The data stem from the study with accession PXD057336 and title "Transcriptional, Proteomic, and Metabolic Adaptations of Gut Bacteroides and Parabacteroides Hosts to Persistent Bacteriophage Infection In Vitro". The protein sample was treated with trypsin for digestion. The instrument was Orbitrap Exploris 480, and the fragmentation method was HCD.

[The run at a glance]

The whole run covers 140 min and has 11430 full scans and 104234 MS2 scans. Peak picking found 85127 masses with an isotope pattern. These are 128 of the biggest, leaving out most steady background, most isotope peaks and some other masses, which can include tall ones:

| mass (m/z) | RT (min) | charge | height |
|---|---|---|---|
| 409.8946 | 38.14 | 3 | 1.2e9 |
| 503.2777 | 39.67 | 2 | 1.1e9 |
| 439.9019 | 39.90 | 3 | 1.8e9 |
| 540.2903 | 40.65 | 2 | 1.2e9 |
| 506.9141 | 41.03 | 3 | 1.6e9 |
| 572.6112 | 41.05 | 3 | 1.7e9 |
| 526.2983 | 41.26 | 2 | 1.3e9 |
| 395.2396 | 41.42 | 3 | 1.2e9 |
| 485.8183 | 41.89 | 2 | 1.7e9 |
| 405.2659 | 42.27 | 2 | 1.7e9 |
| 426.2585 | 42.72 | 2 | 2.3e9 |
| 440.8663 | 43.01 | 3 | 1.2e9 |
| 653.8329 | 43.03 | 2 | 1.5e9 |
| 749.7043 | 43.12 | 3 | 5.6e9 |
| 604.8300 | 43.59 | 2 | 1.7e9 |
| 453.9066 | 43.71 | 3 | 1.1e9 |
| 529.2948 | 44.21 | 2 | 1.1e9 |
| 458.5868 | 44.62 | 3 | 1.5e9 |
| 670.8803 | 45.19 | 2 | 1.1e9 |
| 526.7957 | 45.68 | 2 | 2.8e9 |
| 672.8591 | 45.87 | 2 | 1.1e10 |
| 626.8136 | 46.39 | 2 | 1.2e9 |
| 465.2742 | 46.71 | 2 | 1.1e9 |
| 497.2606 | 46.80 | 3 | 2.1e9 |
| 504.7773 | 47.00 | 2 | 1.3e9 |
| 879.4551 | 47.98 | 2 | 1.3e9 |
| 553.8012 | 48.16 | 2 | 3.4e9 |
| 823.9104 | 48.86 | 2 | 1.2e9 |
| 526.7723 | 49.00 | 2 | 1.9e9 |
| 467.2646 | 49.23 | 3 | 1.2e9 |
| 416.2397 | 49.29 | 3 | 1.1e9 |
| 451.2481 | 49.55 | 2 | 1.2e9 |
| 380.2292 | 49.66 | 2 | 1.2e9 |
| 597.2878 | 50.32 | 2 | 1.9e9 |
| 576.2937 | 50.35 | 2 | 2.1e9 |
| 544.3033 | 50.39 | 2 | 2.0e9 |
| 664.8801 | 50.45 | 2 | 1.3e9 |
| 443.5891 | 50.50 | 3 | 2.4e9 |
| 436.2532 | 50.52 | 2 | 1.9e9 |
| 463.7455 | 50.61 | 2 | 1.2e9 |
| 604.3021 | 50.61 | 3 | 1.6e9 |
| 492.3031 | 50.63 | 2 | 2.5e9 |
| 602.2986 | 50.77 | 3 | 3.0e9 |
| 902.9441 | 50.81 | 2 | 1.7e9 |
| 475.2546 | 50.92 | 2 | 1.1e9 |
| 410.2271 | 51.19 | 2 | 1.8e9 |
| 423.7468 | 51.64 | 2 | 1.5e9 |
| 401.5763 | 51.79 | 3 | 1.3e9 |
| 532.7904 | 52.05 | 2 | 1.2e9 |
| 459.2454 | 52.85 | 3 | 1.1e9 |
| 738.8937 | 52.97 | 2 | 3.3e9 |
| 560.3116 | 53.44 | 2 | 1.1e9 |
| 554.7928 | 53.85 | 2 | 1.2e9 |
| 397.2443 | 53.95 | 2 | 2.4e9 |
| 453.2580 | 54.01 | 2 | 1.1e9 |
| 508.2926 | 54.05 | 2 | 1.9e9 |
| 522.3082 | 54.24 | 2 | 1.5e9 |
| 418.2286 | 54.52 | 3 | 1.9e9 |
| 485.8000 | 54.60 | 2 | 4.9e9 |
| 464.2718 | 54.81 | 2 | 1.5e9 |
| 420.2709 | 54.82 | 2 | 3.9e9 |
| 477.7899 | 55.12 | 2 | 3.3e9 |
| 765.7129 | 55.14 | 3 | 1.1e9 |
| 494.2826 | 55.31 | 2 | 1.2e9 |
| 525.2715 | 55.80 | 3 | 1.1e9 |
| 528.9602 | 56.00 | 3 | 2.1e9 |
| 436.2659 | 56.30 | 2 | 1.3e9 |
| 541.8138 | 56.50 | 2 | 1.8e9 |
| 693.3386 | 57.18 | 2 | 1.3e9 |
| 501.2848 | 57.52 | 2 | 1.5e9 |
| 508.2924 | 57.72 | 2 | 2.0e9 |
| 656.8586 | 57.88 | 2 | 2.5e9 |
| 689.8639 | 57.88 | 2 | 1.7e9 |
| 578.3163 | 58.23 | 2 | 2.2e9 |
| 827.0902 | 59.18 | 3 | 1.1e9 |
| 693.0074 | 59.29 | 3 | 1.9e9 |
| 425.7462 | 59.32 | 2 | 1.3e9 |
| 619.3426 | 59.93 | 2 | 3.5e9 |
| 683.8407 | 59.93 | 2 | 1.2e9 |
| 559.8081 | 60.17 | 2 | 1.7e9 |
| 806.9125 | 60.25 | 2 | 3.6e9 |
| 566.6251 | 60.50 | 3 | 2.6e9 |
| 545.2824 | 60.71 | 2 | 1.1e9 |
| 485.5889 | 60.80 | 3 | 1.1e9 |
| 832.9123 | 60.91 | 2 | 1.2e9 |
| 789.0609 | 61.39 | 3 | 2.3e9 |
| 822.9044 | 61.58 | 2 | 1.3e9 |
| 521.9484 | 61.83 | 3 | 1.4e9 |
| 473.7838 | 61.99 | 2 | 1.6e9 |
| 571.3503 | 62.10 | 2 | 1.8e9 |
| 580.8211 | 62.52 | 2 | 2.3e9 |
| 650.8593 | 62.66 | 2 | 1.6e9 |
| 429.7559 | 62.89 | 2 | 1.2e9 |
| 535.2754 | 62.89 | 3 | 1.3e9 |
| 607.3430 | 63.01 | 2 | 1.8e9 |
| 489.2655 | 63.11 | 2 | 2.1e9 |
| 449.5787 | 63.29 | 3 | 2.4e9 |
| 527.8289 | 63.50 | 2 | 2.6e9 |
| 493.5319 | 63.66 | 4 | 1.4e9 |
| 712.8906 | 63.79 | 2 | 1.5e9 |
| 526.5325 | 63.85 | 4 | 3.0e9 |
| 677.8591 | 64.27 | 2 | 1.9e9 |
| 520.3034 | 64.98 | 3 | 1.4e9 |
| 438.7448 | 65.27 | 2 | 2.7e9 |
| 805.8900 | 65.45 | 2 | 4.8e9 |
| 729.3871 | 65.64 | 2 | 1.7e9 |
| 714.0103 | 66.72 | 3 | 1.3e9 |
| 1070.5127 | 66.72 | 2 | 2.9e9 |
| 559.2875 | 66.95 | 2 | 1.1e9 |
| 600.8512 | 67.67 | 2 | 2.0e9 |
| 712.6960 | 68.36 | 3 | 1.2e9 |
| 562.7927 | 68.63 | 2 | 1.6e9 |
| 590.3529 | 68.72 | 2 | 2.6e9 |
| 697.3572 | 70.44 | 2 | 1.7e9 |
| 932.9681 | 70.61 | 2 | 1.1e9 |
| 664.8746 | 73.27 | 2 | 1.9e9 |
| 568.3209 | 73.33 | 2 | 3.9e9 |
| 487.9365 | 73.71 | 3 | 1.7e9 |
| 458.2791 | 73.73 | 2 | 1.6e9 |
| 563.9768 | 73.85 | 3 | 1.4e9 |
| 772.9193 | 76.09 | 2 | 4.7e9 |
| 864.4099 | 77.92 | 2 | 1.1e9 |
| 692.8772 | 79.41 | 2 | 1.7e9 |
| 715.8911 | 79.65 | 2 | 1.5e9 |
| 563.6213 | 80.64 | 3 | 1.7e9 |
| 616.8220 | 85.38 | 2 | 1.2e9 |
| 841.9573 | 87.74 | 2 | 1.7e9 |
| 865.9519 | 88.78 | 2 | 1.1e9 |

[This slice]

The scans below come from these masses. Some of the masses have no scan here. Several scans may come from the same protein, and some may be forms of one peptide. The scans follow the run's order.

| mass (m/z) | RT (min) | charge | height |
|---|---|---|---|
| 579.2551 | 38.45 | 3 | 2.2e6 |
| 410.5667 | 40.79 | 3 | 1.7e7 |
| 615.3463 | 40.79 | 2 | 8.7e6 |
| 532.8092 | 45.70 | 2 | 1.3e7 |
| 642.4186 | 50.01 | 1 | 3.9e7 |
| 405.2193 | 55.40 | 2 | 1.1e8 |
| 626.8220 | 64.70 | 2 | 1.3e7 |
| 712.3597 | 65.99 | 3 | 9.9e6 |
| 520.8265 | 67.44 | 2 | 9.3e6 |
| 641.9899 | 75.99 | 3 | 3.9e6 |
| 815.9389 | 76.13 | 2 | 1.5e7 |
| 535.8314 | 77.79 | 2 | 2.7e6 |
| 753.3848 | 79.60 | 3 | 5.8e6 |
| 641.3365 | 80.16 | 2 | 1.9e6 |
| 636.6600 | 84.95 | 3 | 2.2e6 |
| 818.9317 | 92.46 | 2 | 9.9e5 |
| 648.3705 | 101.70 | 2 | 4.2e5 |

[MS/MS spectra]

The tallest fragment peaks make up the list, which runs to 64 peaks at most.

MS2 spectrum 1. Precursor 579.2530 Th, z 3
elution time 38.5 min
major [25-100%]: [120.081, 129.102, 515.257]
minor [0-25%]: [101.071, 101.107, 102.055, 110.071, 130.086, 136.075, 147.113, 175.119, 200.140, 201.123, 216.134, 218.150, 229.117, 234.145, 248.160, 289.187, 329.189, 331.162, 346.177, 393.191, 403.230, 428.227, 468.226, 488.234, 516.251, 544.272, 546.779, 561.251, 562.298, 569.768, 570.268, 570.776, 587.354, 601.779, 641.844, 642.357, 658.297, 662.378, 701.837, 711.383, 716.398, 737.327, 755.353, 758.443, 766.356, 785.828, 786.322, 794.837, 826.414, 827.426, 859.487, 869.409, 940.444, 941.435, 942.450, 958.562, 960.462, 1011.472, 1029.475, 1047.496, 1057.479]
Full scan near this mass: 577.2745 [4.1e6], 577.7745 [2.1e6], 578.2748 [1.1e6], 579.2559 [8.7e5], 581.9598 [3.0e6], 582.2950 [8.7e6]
Peak labels: nothing assigned
Possible sequences: no confident match

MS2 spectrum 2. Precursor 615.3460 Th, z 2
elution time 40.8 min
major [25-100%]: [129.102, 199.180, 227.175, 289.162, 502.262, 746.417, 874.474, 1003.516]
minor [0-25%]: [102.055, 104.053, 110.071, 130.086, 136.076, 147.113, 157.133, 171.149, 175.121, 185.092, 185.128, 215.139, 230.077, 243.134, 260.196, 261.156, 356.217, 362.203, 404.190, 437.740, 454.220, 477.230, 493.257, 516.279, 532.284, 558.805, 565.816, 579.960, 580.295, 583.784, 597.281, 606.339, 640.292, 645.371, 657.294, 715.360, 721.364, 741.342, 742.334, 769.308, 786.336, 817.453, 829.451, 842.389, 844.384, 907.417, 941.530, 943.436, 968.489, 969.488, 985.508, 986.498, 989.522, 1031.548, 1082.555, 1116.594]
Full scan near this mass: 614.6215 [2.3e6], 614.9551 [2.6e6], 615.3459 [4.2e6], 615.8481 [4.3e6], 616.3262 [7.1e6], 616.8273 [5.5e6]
Peak labels: 1003.516 is y9 | 199.180 is a2 | 289.162 is y2 | 502.262 is y9^2+ | 874.474 is y8 | 227.175 is b2 | 746.417 is y6 | 558.805 is y10^2+ | 941.530 is b9 | 493.257 is y9-H2O^2+ | 437.740 is y8^2+ | 606.339 is precursor-H2O^2+ | 532.284 is y4 | 645.371 is y5 | 102.055 is immonium E | 985.508 is y9-H2O | 175.121 is y1 | 817.453 is y7 | 404.190 is y3 | 215.139 is internal-TL | 986.498 is y9-NH3 | 243.134 is internal-IE | 1116.594 is y10 | 356.217 is b3
Possible sequences:
#1 LIEGATLKDNR (99%)
Protein: Phage abortive infection protein (DWX27_22940, A0AAQ0RQ09, Bacteroides intestinalis)
Likely also present: DNNKGQELTTTYDTGGK [z=3] - 147.113 is y1 | 230.077 is b2 | 261.156 is y3 | 362.203 is y4 | 477.230 is y5 | 640.292 is y6 | 657.294 is b6 | 741.342 is y7 | 786.336 is b7 | 842.389 is y8 | 943.436 is y9

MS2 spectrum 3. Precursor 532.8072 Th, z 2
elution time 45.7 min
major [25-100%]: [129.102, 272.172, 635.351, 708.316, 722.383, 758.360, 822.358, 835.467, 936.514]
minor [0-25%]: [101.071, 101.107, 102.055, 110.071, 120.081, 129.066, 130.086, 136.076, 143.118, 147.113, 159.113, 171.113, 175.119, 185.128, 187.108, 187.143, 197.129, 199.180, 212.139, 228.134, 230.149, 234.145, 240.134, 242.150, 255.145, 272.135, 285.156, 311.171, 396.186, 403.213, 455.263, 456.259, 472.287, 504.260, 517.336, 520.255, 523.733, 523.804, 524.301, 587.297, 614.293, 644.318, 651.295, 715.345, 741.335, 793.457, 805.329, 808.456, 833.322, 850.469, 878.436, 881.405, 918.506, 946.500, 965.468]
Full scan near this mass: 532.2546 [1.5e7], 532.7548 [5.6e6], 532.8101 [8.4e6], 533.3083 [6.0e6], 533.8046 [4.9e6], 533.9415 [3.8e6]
Peak labels: 936.514 is y8 | 835.467 is y7 | 722.383 is y6 | 635.351 is y5 | 175.119 is y1 | 472.287 is y4 | 136.076 is immonium Y | 918.506 is y8-H2O | 523.804 is precursor-H2O^2+ | 101.107 is a1 | 228.134 is y4-NH3^2+ | 230.149 is b2 | 212.139 is b2-H2O | 455.263 is y4-NH3
Possible sequences:
#1 KTLSYPSLR (99%)
Protein: Orotate phosphoribosyltransferase (pyrE, Q8A1D5, Bacteroides thetaiotaomicron)
Likely also present: AGLNGM(ox)TMPR [z=2] - 129.066 is b2 | 242.150 is b3 | 272.172 is y2 | 403.213 is y3 | 504.260 is y4 | 651.295 is y5 | 708.316 is y6 | 822.358 is y7

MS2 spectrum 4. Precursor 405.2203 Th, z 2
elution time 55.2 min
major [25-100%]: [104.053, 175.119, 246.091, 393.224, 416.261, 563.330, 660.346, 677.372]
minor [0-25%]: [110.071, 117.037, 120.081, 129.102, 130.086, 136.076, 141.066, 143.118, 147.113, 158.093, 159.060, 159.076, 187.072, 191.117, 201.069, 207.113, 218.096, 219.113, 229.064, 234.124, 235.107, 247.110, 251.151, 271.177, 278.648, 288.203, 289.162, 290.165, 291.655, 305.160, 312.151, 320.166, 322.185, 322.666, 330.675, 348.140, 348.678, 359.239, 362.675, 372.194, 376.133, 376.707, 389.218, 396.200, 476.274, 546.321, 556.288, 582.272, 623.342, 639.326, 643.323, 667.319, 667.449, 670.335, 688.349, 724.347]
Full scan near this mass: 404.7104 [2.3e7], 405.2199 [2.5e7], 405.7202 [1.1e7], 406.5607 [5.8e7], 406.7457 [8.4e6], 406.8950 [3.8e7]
Peak labels: 104.053 is immonium M | 563.330 is y5 | 393.224 is y3 | 175.119 is y1 | 120.081 is immonium F | 389.218 is internal-LGAF | 219.113 is a2 | 247.110 is b2 | 322.185 is y2 | 158.093 is y1-NH3 | 305.160 is y2-NH3
Possible sequences:
#1 M(ox)VLGAFR (90%)
Protein: Glycosyltransferase family 1 protein (GKD70_25035, A0A9Q4MUF6, Parabacteroides distasonis)

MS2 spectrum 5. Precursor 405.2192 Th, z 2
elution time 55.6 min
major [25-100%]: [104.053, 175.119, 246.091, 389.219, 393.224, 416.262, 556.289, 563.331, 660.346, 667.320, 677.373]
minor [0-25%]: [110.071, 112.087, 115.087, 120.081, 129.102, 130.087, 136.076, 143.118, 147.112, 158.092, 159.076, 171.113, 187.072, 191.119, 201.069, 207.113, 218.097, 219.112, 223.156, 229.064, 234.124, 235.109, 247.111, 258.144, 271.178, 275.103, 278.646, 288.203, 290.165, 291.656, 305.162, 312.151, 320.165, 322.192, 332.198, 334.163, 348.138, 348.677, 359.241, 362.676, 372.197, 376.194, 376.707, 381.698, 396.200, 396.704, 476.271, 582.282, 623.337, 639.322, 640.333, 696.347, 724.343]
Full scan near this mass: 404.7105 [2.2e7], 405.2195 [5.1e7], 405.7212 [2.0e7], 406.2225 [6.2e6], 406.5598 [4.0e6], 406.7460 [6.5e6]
Same precursor as scan 4 and at about the same time. The peaks in common include that scan's b2, y1, y3 and y5.
Peak labels: 104.053 is immonium M | 563.331 is y5 | 393.224 is y3 | 175.119 is y1 | 389.219 is internal-LGAF | 120.081 is immonium F | 247.111 is b2 | 396.704 is precursor-NH3^2+ | 158.092 is y1-NH3 | 305.162 is y2-NH3 | 332.198 is a3 | 112.087 is immonium R-NH3 | 376.194 is y3-NH3
Possible sequences:
#1 M(ox)VLGAFR (90%)
Protein: Glycosyltransferase family 1 protein (GKD70_25035, A0A9Q4MUF6, Parabacteroides distasonis)

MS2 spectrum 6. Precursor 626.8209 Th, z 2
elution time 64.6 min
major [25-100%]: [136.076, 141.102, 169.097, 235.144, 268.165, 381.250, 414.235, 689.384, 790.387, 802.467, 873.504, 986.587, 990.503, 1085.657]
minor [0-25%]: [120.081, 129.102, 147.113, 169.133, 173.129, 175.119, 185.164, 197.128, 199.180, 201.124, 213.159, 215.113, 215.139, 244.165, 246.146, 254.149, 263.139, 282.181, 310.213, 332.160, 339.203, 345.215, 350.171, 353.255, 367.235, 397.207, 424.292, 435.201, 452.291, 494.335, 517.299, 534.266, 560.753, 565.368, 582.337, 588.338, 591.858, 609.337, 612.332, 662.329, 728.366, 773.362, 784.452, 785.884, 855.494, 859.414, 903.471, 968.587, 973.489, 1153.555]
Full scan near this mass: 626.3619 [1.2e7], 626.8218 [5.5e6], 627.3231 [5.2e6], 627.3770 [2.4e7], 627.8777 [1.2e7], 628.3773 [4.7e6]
Peak labels: 990.503 is y8 | 235.144 is a2 | 136.076 is immonium Y | 790.387 is y6 | 662.329 is y5 | 263.139 is b2 | 175.119 is y1 | 903.471 is y7 | 332.160 is b3-H2O | 350.171 is b3 | 435.201 is y3 | 534.266 is y4 | 773.362 is y6-NH3
Possible sequences:
#1 VYSIQQVMER (99%)
Protein: Glycosyltransferase (DWX27_05985, A0A3E4L0K2, Bacteroides intestinalis)

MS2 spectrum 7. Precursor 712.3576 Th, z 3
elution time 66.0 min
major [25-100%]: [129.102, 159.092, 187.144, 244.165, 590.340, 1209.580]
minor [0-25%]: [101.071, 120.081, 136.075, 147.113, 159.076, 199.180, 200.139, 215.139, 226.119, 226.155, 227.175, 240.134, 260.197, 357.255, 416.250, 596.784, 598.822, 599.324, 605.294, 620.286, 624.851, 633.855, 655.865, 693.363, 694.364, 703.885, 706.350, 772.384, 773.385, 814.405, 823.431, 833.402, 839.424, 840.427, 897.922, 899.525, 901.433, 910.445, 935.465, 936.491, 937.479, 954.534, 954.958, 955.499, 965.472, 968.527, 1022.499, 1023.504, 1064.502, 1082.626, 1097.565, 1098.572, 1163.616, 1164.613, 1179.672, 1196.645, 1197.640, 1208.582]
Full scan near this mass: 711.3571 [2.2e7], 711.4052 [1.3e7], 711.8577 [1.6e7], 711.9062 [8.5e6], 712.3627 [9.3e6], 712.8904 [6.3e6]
Peak labels: 814.405 is b7 | 200.139 is a2 | 706.350 is precursor-H2O^3+ | 101.071 is a1 | 136.075 is immonium Y | 901.433 is y8 | 1064.502 is y9 | 897.922 is y15^2+ | 833.402 is y14^2+
Possible sequences:
#1 QVIEC(cam)LAEKYSPEQVEGR (90%)
Protein: Pyridoxamine 5'-phosphate oxidase family protein (DWX27_07505, A0AAQ0LR03, Bacteroides intestinalis)

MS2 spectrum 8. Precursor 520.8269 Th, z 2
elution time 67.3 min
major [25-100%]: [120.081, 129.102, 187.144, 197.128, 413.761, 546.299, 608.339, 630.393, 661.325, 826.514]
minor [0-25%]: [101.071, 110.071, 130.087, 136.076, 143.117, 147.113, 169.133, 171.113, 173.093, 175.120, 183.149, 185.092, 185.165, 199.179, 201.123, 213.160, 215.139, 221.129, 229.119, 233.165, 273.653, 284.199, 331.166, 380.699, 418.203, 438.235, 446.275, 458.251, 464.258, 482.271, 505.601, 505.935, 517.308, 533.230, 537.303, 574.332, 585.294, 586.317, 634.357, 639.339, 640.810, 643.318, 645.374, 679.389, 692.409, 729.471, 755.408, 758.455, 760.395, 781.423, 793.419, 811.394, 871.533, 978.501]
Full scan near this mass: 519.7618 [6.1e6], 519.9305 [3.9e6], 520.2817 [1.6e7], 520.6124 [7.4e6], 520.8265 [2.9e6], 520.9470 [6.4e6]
Peak labels: 630.393 is y6 | 826.514 is y8 | 187.144 is a2 | 413.761 is y8^2+ | 197.128 is b2-H2O | 517.308 is y5 | 175.120 is y1 | 215.139 is b2 | 284.199 is a3 | 446.275 is y4
Possible sequences:
#1 TIPVIAVTAR (95%)
Protein: histidine kinase (DWZ32_11150, A0A415A6Y8, Bacteroides intestinalis)

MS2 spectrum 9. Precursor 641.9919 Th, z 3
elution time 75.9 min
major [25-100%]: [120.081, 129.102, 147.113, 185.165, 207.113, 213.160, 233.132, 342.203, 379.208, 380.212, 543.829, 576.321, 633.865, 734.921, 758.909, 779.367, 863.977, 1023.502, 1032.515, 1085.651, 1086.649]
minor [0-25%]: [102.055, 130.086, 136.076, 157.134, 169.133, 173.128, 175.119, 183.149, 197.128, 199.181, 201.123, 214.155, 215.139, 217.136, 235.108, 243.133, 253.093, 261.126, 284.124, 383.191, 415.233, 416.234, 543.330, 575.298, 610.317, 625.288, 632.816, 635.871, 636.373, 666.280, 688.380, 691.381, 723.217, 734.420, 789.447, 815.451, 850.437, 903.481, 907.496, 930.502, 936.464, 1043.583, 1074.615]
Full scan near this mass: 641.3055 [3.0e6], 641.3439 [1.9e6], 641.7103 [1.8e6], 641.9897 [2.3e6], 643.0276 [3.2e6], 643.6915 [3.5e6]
Peak labels: 129.102 is y1-H2O | 147.113 is y1 | 779.367 is b7 | 1032.515 is y9 | 253.093 is b2 | 666.280 is b6 | 102.055 is immonium E | 130.086 is y1-NH3
Possible sequences:
#1 DHGLENLIEGELRPGM(ox)K (90%)
Protein: Orotate phosphoribosyltransferase (pyrE, Q8A1D5, Bacteroides thetaiotaomicron)

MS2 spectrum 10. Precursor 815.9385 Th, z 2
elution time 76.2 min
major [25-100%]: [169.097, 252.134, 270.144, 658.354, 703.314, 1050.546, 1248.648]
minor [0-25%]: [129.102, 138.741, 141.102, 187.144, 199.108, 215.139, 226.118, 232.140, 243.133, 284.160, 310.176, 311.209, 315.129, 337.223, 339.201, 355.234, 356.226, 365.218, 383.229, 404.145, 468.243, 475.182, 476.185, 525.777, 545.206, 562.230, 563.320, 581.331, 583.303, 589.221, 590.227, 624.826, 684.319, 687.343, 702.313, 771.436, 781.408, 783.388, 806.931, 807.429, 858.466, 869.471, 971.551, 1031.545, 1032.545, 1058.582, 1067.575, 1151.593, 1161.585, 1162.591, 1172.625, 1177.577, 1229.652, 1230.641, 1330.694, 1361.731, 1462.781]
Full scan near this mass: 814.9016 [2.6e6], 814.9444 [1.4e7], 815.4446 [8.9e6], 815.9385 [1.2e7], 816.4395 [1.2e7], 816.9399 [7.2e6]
Peak labels: 1248.648 is y12 | 270.144 is b3 | 1050.546 is y10 | 169.097 is b2 | 252.134 is b3-H2O | 365.218 is b4-H2O | 383.229 is b4 | 355.234 is a4 | 1230.641 is y12-H2O | 807.429 is precursor-NH3^2+ | 141.102 is a2 | 1032.545 is y10-H2O | 684.319 is y6 | 1151.593 is y11 | 783.388 is y7 | 1462.781 is y14 | 1361.731 is y13 | 468.243 is y4 | 624.826 is y12^2+ | 215.139 is internal-TL | 310.176 is y2 | 806.931 is precursor-H2O^2+ | 525.777 is y10^2+ | 199.108 is internal-PT | 581.331 is b6 | 187.144 is internal-TL-CO | 563.320 is b6-H2O
Possible sequences:
#1 PATLPTPGIVTDGTKY (99%)
Protein: Uncharacterized protein (DWZ95_11715, A0A3E4KTU7, Bacteroides intestinalis)

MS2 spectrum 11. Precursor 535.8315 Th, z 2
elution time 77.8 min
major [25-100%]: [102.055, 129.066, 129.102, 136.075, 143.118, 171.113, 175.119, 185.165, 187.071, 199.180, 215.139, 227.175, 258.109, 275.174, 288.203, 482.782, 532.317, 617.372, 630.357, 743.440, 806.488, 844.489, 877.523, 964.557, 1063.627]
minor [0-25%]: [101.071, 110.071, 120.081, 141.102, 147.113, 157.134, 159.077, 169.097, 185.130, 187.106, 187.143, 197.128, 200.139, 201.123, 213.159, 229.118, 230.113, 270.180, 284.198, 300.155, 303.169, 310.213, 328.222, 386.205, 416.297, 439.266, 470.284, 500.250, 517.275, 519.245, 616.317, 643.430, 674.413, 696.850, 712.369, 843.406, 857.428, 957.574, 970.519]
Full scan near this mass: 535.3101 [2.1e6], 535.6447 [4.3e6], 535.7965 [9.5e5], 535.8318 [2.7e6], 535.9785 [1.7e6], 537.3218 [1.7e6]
Peak labels: 844.489 is y7 | 199.180 is a2 | 630.357 is y5 | 227.175 is b2 | 288.203 is y2 | 175.119 is y1 | 743.440 is y6 | 517.275 is y4 | 957.574 is y8 | 500.250 is y4-NH3 | 310.213 is b3-H2O | 328.222 is b3 | 386.205 is y3-NH3 | 470.284 is y8-H2O^2+
Possible sequences:
#1 ILTIINDIR (99%)
Protein: Acyl carrier protein (DWX27_10310, A0A412P9E2, Bacteroides intestinalis)
Likely also present: AGELGIVSAYNIIKR [z=3] - 129.066 is b2 | 258.109 is b3 | 416.297 is y3 | 806.488 is y6 | 877.523 is y7 | 964.557 is y8 | 1063.627 is y9

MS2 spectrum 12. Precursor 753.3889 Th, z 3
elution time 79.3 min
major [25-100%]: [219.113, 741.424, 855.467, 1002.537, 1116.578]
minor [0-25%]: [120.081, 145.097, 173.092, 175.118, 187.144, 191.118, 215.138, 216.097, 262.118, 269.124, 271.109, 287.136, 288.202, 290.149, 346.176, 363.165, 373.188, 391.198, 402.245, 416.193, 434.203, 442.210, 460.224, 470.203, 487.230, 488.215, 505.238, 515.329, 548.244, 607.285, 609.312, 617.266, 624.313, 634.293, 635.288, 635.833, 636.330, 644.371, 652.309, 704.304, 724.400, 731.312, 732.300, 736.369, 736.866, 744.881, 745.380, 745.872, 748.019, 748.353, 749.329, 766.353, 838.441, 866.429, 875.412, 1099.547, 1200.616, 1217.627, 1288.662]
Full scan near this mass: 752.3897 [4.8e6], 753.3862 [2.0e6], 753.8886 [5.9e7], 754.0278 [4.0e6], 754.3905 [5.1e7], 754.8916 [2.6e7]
Peak labels: nothing assigned
Possible sequences: unidentified
Seems to contain ions of: AFATNFNPEINIR [z=2] - 175.118 is y1 | 219.113 is b2 | 288.202 is y2 | 290.149 is b3 | 391.198 is b4 | 402.245 is y3 | 505.238 is b5 | 515.329 is y4 | 644.371 is y5 | 652.309 is b6 | 741.424 is y6 | 766.353 is b7 | 855.467 is y7 | 1002.537 is y8 | 1116.578 is y9 | 1217.627 is y10 | 1288.662 is y11

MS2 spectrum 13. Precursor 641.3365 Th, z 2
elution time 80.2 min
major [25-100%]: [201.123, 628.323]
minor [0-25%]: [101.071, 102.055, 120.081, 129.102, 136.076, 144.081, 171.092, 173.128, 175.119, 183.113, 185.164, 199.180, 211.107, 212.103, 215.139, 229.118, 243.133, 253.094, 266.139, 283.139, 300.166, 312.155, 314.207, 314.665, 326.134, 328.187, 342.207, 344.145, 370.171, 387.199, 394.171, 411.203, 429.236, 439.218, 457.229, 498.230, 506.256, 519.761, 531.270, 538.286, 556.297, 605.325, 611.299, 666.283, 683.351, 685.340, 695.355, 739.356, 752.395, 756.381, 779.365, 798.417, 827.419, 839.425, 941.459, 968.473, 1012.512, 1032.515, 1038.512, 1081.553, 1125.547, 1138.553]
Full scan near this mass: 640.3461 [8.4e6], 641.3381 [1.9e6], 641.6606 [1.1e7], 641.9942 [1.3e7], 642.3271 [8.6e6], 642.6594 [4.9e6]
Peak labels: 201.123 is b2 | 173.128 is a2 | 839.425 is y7 | 968.473 is y8 | 1081.553 is y9 | 183.113 is b2-H2O | 175.119 is y1 | 752.395 is y6 | 120.081 is immonium F | 605.325 is y5 | 102.055 is immonium E | 506.256 is y4 | 314.207 is b3 | 387.199 is y3-H2O
Possible sequences:
#1 SILESFVTETR (99%)
Protein: histidine kinase (DWZ32_11150, A0A415A6Y8, Bacteroides intestinalis)
Likely also present: EVDLVEISPNAQPPVC(cam)R [z=3] - 229.118 is b2 | 344.145 is b3 | 457.229 is b4 | 531.270 is y4 | 556.297 is b5 | 628.323 is y5 | 685.340 is b6 | 756.381 is y6 | 827.419 is y7 | 941.459 is y8 | 1038.512 is y9 | 1125.547 is y10

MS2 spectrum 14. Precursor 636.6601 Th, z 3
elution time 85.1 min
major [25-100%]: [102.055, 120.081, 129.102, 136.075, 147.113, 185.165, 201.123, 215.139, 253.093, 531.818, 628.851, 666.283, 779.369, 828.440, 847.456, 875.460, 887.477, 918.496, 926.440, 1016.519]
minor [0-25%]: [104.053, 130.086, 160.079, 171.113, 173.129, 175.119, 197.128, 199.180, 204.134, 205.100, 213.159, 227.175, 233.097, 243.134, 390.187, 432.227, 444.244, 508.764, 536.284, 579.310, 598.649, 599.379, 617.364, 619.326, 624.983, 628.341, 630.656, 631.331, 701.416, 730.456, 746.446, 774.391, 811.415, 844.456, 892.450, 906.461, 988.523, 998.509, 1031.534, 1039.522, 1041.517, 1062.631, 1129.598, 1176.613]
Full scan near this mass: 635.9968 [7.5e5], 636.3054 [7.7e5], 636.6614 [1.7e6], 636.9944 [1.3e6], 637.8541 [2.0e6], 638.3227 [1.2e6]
Relative to scan 9, the neutral mass is about 16.00 Da lighter. Recurring here: scan 9's b2, b6, b7 and y1. Shifted by that mass: scan 9's y9 to 1016.519.
Peak labels: 779.369 is b7 | 1016.519 is y9 | 887.477 is y8 | 129.102 is y1-H2O | 666.283 is b6 | 253.093 is b2 | 147.113 is y1 | 828.440 is y15^2+ | 215.139 is internal-LE-CO | 102.055 is immonium E | 104.053 is immonium M | 508.764 is y9^2+ | 630.656 is precursor-H2O^3+ | 1129.598 is y10 | 130.086 is y1-NH3 | 701.416 is y6 | 432.227 is y4 | 243.134 is internal-LE | 199.180 is internal-LI-CO | 444.244 is y8^2+ | 998.509 is y9-H2O | 227.175 is internal-LI | 892.450 is b8 | 171.113 is internal-GL | 390.187 is b7^2+
Possible sequences:
#1 DHGLENLIEGELRPGMK (99%)
Protein: Orotate phosphoribosyltransferase (pyrE, Q8A1D5, Bacteroides thetaiotaomicron)

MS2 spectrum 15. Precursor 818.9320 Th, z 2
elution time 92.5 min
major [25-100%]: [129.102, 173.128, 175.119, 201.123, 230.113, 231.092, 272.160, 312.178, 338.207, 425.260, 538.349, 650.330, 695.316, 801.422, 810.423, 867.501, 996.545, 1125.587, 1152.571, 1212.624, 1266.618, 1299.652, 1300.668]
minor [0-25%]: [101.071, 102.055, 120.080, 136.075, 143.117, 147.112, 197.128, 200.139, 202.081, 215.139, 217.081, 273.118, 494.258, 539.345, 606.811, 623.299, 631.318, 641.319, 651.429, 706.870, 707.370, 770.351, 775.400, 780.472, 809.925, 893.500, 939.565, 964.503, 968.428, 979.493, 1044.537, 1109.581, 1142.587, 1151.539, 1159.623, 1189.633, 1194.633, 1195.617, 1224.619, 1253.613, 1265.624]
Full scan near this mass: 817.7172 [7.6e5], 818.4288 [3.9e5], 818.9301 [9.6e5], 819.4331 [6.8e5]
Peak labels: 425.260 is y3 | 996.545 is y8 | 867.501 is y7 | 650.330 is y11^2+ | 312.178 is y2 | 338.207 is b3 | 1125.587 is y9 | 175.119 is y1 | 201.123 is internal-LS | 1212.624 is y10 | 538.349 is y4 | 173.128 is internal-LS-CO | 1299.652 is y11 | 810.423 is precursor-NH3^2+ | 809.925 is precursor-H2O^2+ | 770.351 is b7 | 780.472 is y6 | 707.370 is y12^2+ M+1 | 102.055 is immonium E | 651.429 is y5 | 968.428 is b9-H2O | 606.811 is y10^2+ | 217.081 is internal-SE | 706.870 is y12^2+ | 623.299 is b6-H2O | 494.258 is b5-H2O | 641.319 is b6 | 101.071 is immonium Q | 197.128 is a2
Possible sequences:
#1 (pyro)-QLLSSEESELILHR (99%)
Protein: Pyridoxamine 5'-phosphate oxidase family protein (DWX27_07505, A0AAQ0LR03, Bacteroides intestinalis)

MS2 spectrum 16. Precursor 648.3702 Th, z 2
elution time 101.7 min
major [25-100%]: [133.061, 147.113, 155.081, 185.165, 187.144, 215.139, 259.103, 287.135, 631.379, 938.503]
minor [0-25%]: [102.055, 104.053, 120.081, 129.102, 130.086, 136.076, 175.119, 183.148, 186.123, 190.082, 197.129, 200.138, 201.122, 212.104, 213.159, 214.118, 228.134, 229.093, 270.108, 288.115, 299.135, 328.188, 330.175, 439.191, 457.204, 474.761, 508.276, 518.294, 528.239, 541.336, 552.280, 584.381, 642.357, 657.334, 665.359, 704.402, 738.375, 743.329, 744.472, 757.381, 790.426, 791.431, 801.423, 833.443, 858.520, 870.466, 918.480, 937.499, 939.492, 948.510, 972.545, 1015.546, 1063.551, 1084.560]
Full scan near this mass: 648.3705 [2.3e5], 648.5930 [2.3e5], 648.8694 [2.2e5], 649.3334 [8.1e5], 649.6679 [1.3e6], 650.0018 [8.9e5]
Peak labels: 631.379 is y6 | 147.113 is y1 | 518.294 is y5 | 129.102 is y1-H2O | 665.359 is b6 | 744.472 is y7 | 972.545 is y9 | 552.280 is b5 | 858.520 is y8 | 197.129 is a2 | 130.086 is y1-NH3
Possible sequences:
#1 (pyro)-QIVNNLLSNAVK (99%)
Protein: histidine kinase (DWZ32_11150, A0A415A6Y8, Bacteroides intestinalis)
Likely also present: TLINVYEVTVAPNSGTPGN [z=3] - 133.061 is y1 | 190.082 is y2 | 215.139 is b2 | 287.135 is y3 | 541.336 is b5 | 704.402 is b6 | 743.329 is y8 | 833.443 is b7

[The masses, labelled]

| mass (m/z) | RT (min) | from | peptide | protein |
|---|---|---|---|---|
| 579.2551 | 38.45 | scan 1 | no label | - |
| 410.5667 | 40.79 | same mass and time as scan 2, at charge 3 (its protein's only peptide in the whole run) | LIEGATLKDNR | Phage abortive infection protein (A0AAQ0RQ09) (rests on one peptide) |
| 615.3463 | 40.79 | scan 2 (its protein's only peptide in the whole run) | LIEGATLKDNR | Phage abortive infection protein (A0AAQ0RQ09) (rests on one peptide) |
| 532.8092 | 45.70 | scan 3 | KTLSYPSLR | pyrE |
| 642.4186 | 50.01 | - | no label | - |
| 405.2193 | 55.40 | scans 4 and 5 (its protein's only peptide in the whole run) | M(ox)VLGAFR | Glycosyltransferase family 1 protein (A0A9Q4MUF6) (rests on one peptide) |
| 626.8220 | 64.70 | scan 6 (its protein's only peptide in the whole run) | VYSIQQVMER | Glycosyltransferase (A0A3E4L0K2) (rests on one peptide) |
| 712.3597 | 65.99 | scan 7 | QVIEC(cam)LAEKYSPEQVEGR | Pyridoxamine 5'-phosphate oxidase family protein (A0AAQ0LR03) |
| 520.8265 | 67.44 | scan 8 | TIPVIAVTAR | histidine kinase (A0A415A6Y8) |
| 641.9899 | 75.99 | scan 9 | DHGLENLIEGELRPGM(ox)K | pyrE |
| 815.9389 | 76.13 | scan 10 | PATLPTPGIVTDGTKY | Uncharacterized protein (A0A3E4KTU7) |
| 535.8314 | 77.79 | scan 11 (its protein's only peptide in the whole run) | ILTIINDIR | Acyl carrier protein (A0A412P9E2) (rests on one peptide) |
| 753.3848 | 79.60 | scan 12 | no label | - |
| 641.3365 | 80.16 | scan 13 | SILESFVTETR | histidine kinase (A0A415A6Y8) |
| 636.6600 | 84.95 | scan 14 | DHGLENLIEGELRPGMK | pyrE |
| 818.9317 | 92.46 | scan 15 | (pyro)-QLLSSEESELILHR | Pyridoxamine 5'-phosphate oxidase family protein (A0AAQ0LR03) |
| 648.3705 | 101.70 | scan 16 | (pyro)-QIVNNLLSNAVK | histidine kinase (A0A415A6Y8) |

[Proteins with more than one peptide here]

- Scans 3, 9 and 14: 2 peptides of Orotate phosphoribosyltransferase (pyrE, Q8A1D5, Bacteroides thetaiotaomicron). These scans cover residues 42-50 and 102-118 of its 212 residues.
- Scans 7 and 15: 2 peptides of Pyridoxamine 5'-phosphate oxidase family protein (DWX27_07505, A0AAQ0LR03, Bacteroides intestinalis). These scans cover residues 10-23 and 111-128 of its 161 residues.
- Scans 8, 13 and 16: 3 peptides of histidine kinase (DWZ32_11150, A0A415A6Y8, Bacteroides intestinalis). These scans cover residues 388-399, 613-622 and 706-716 of its 792 residues.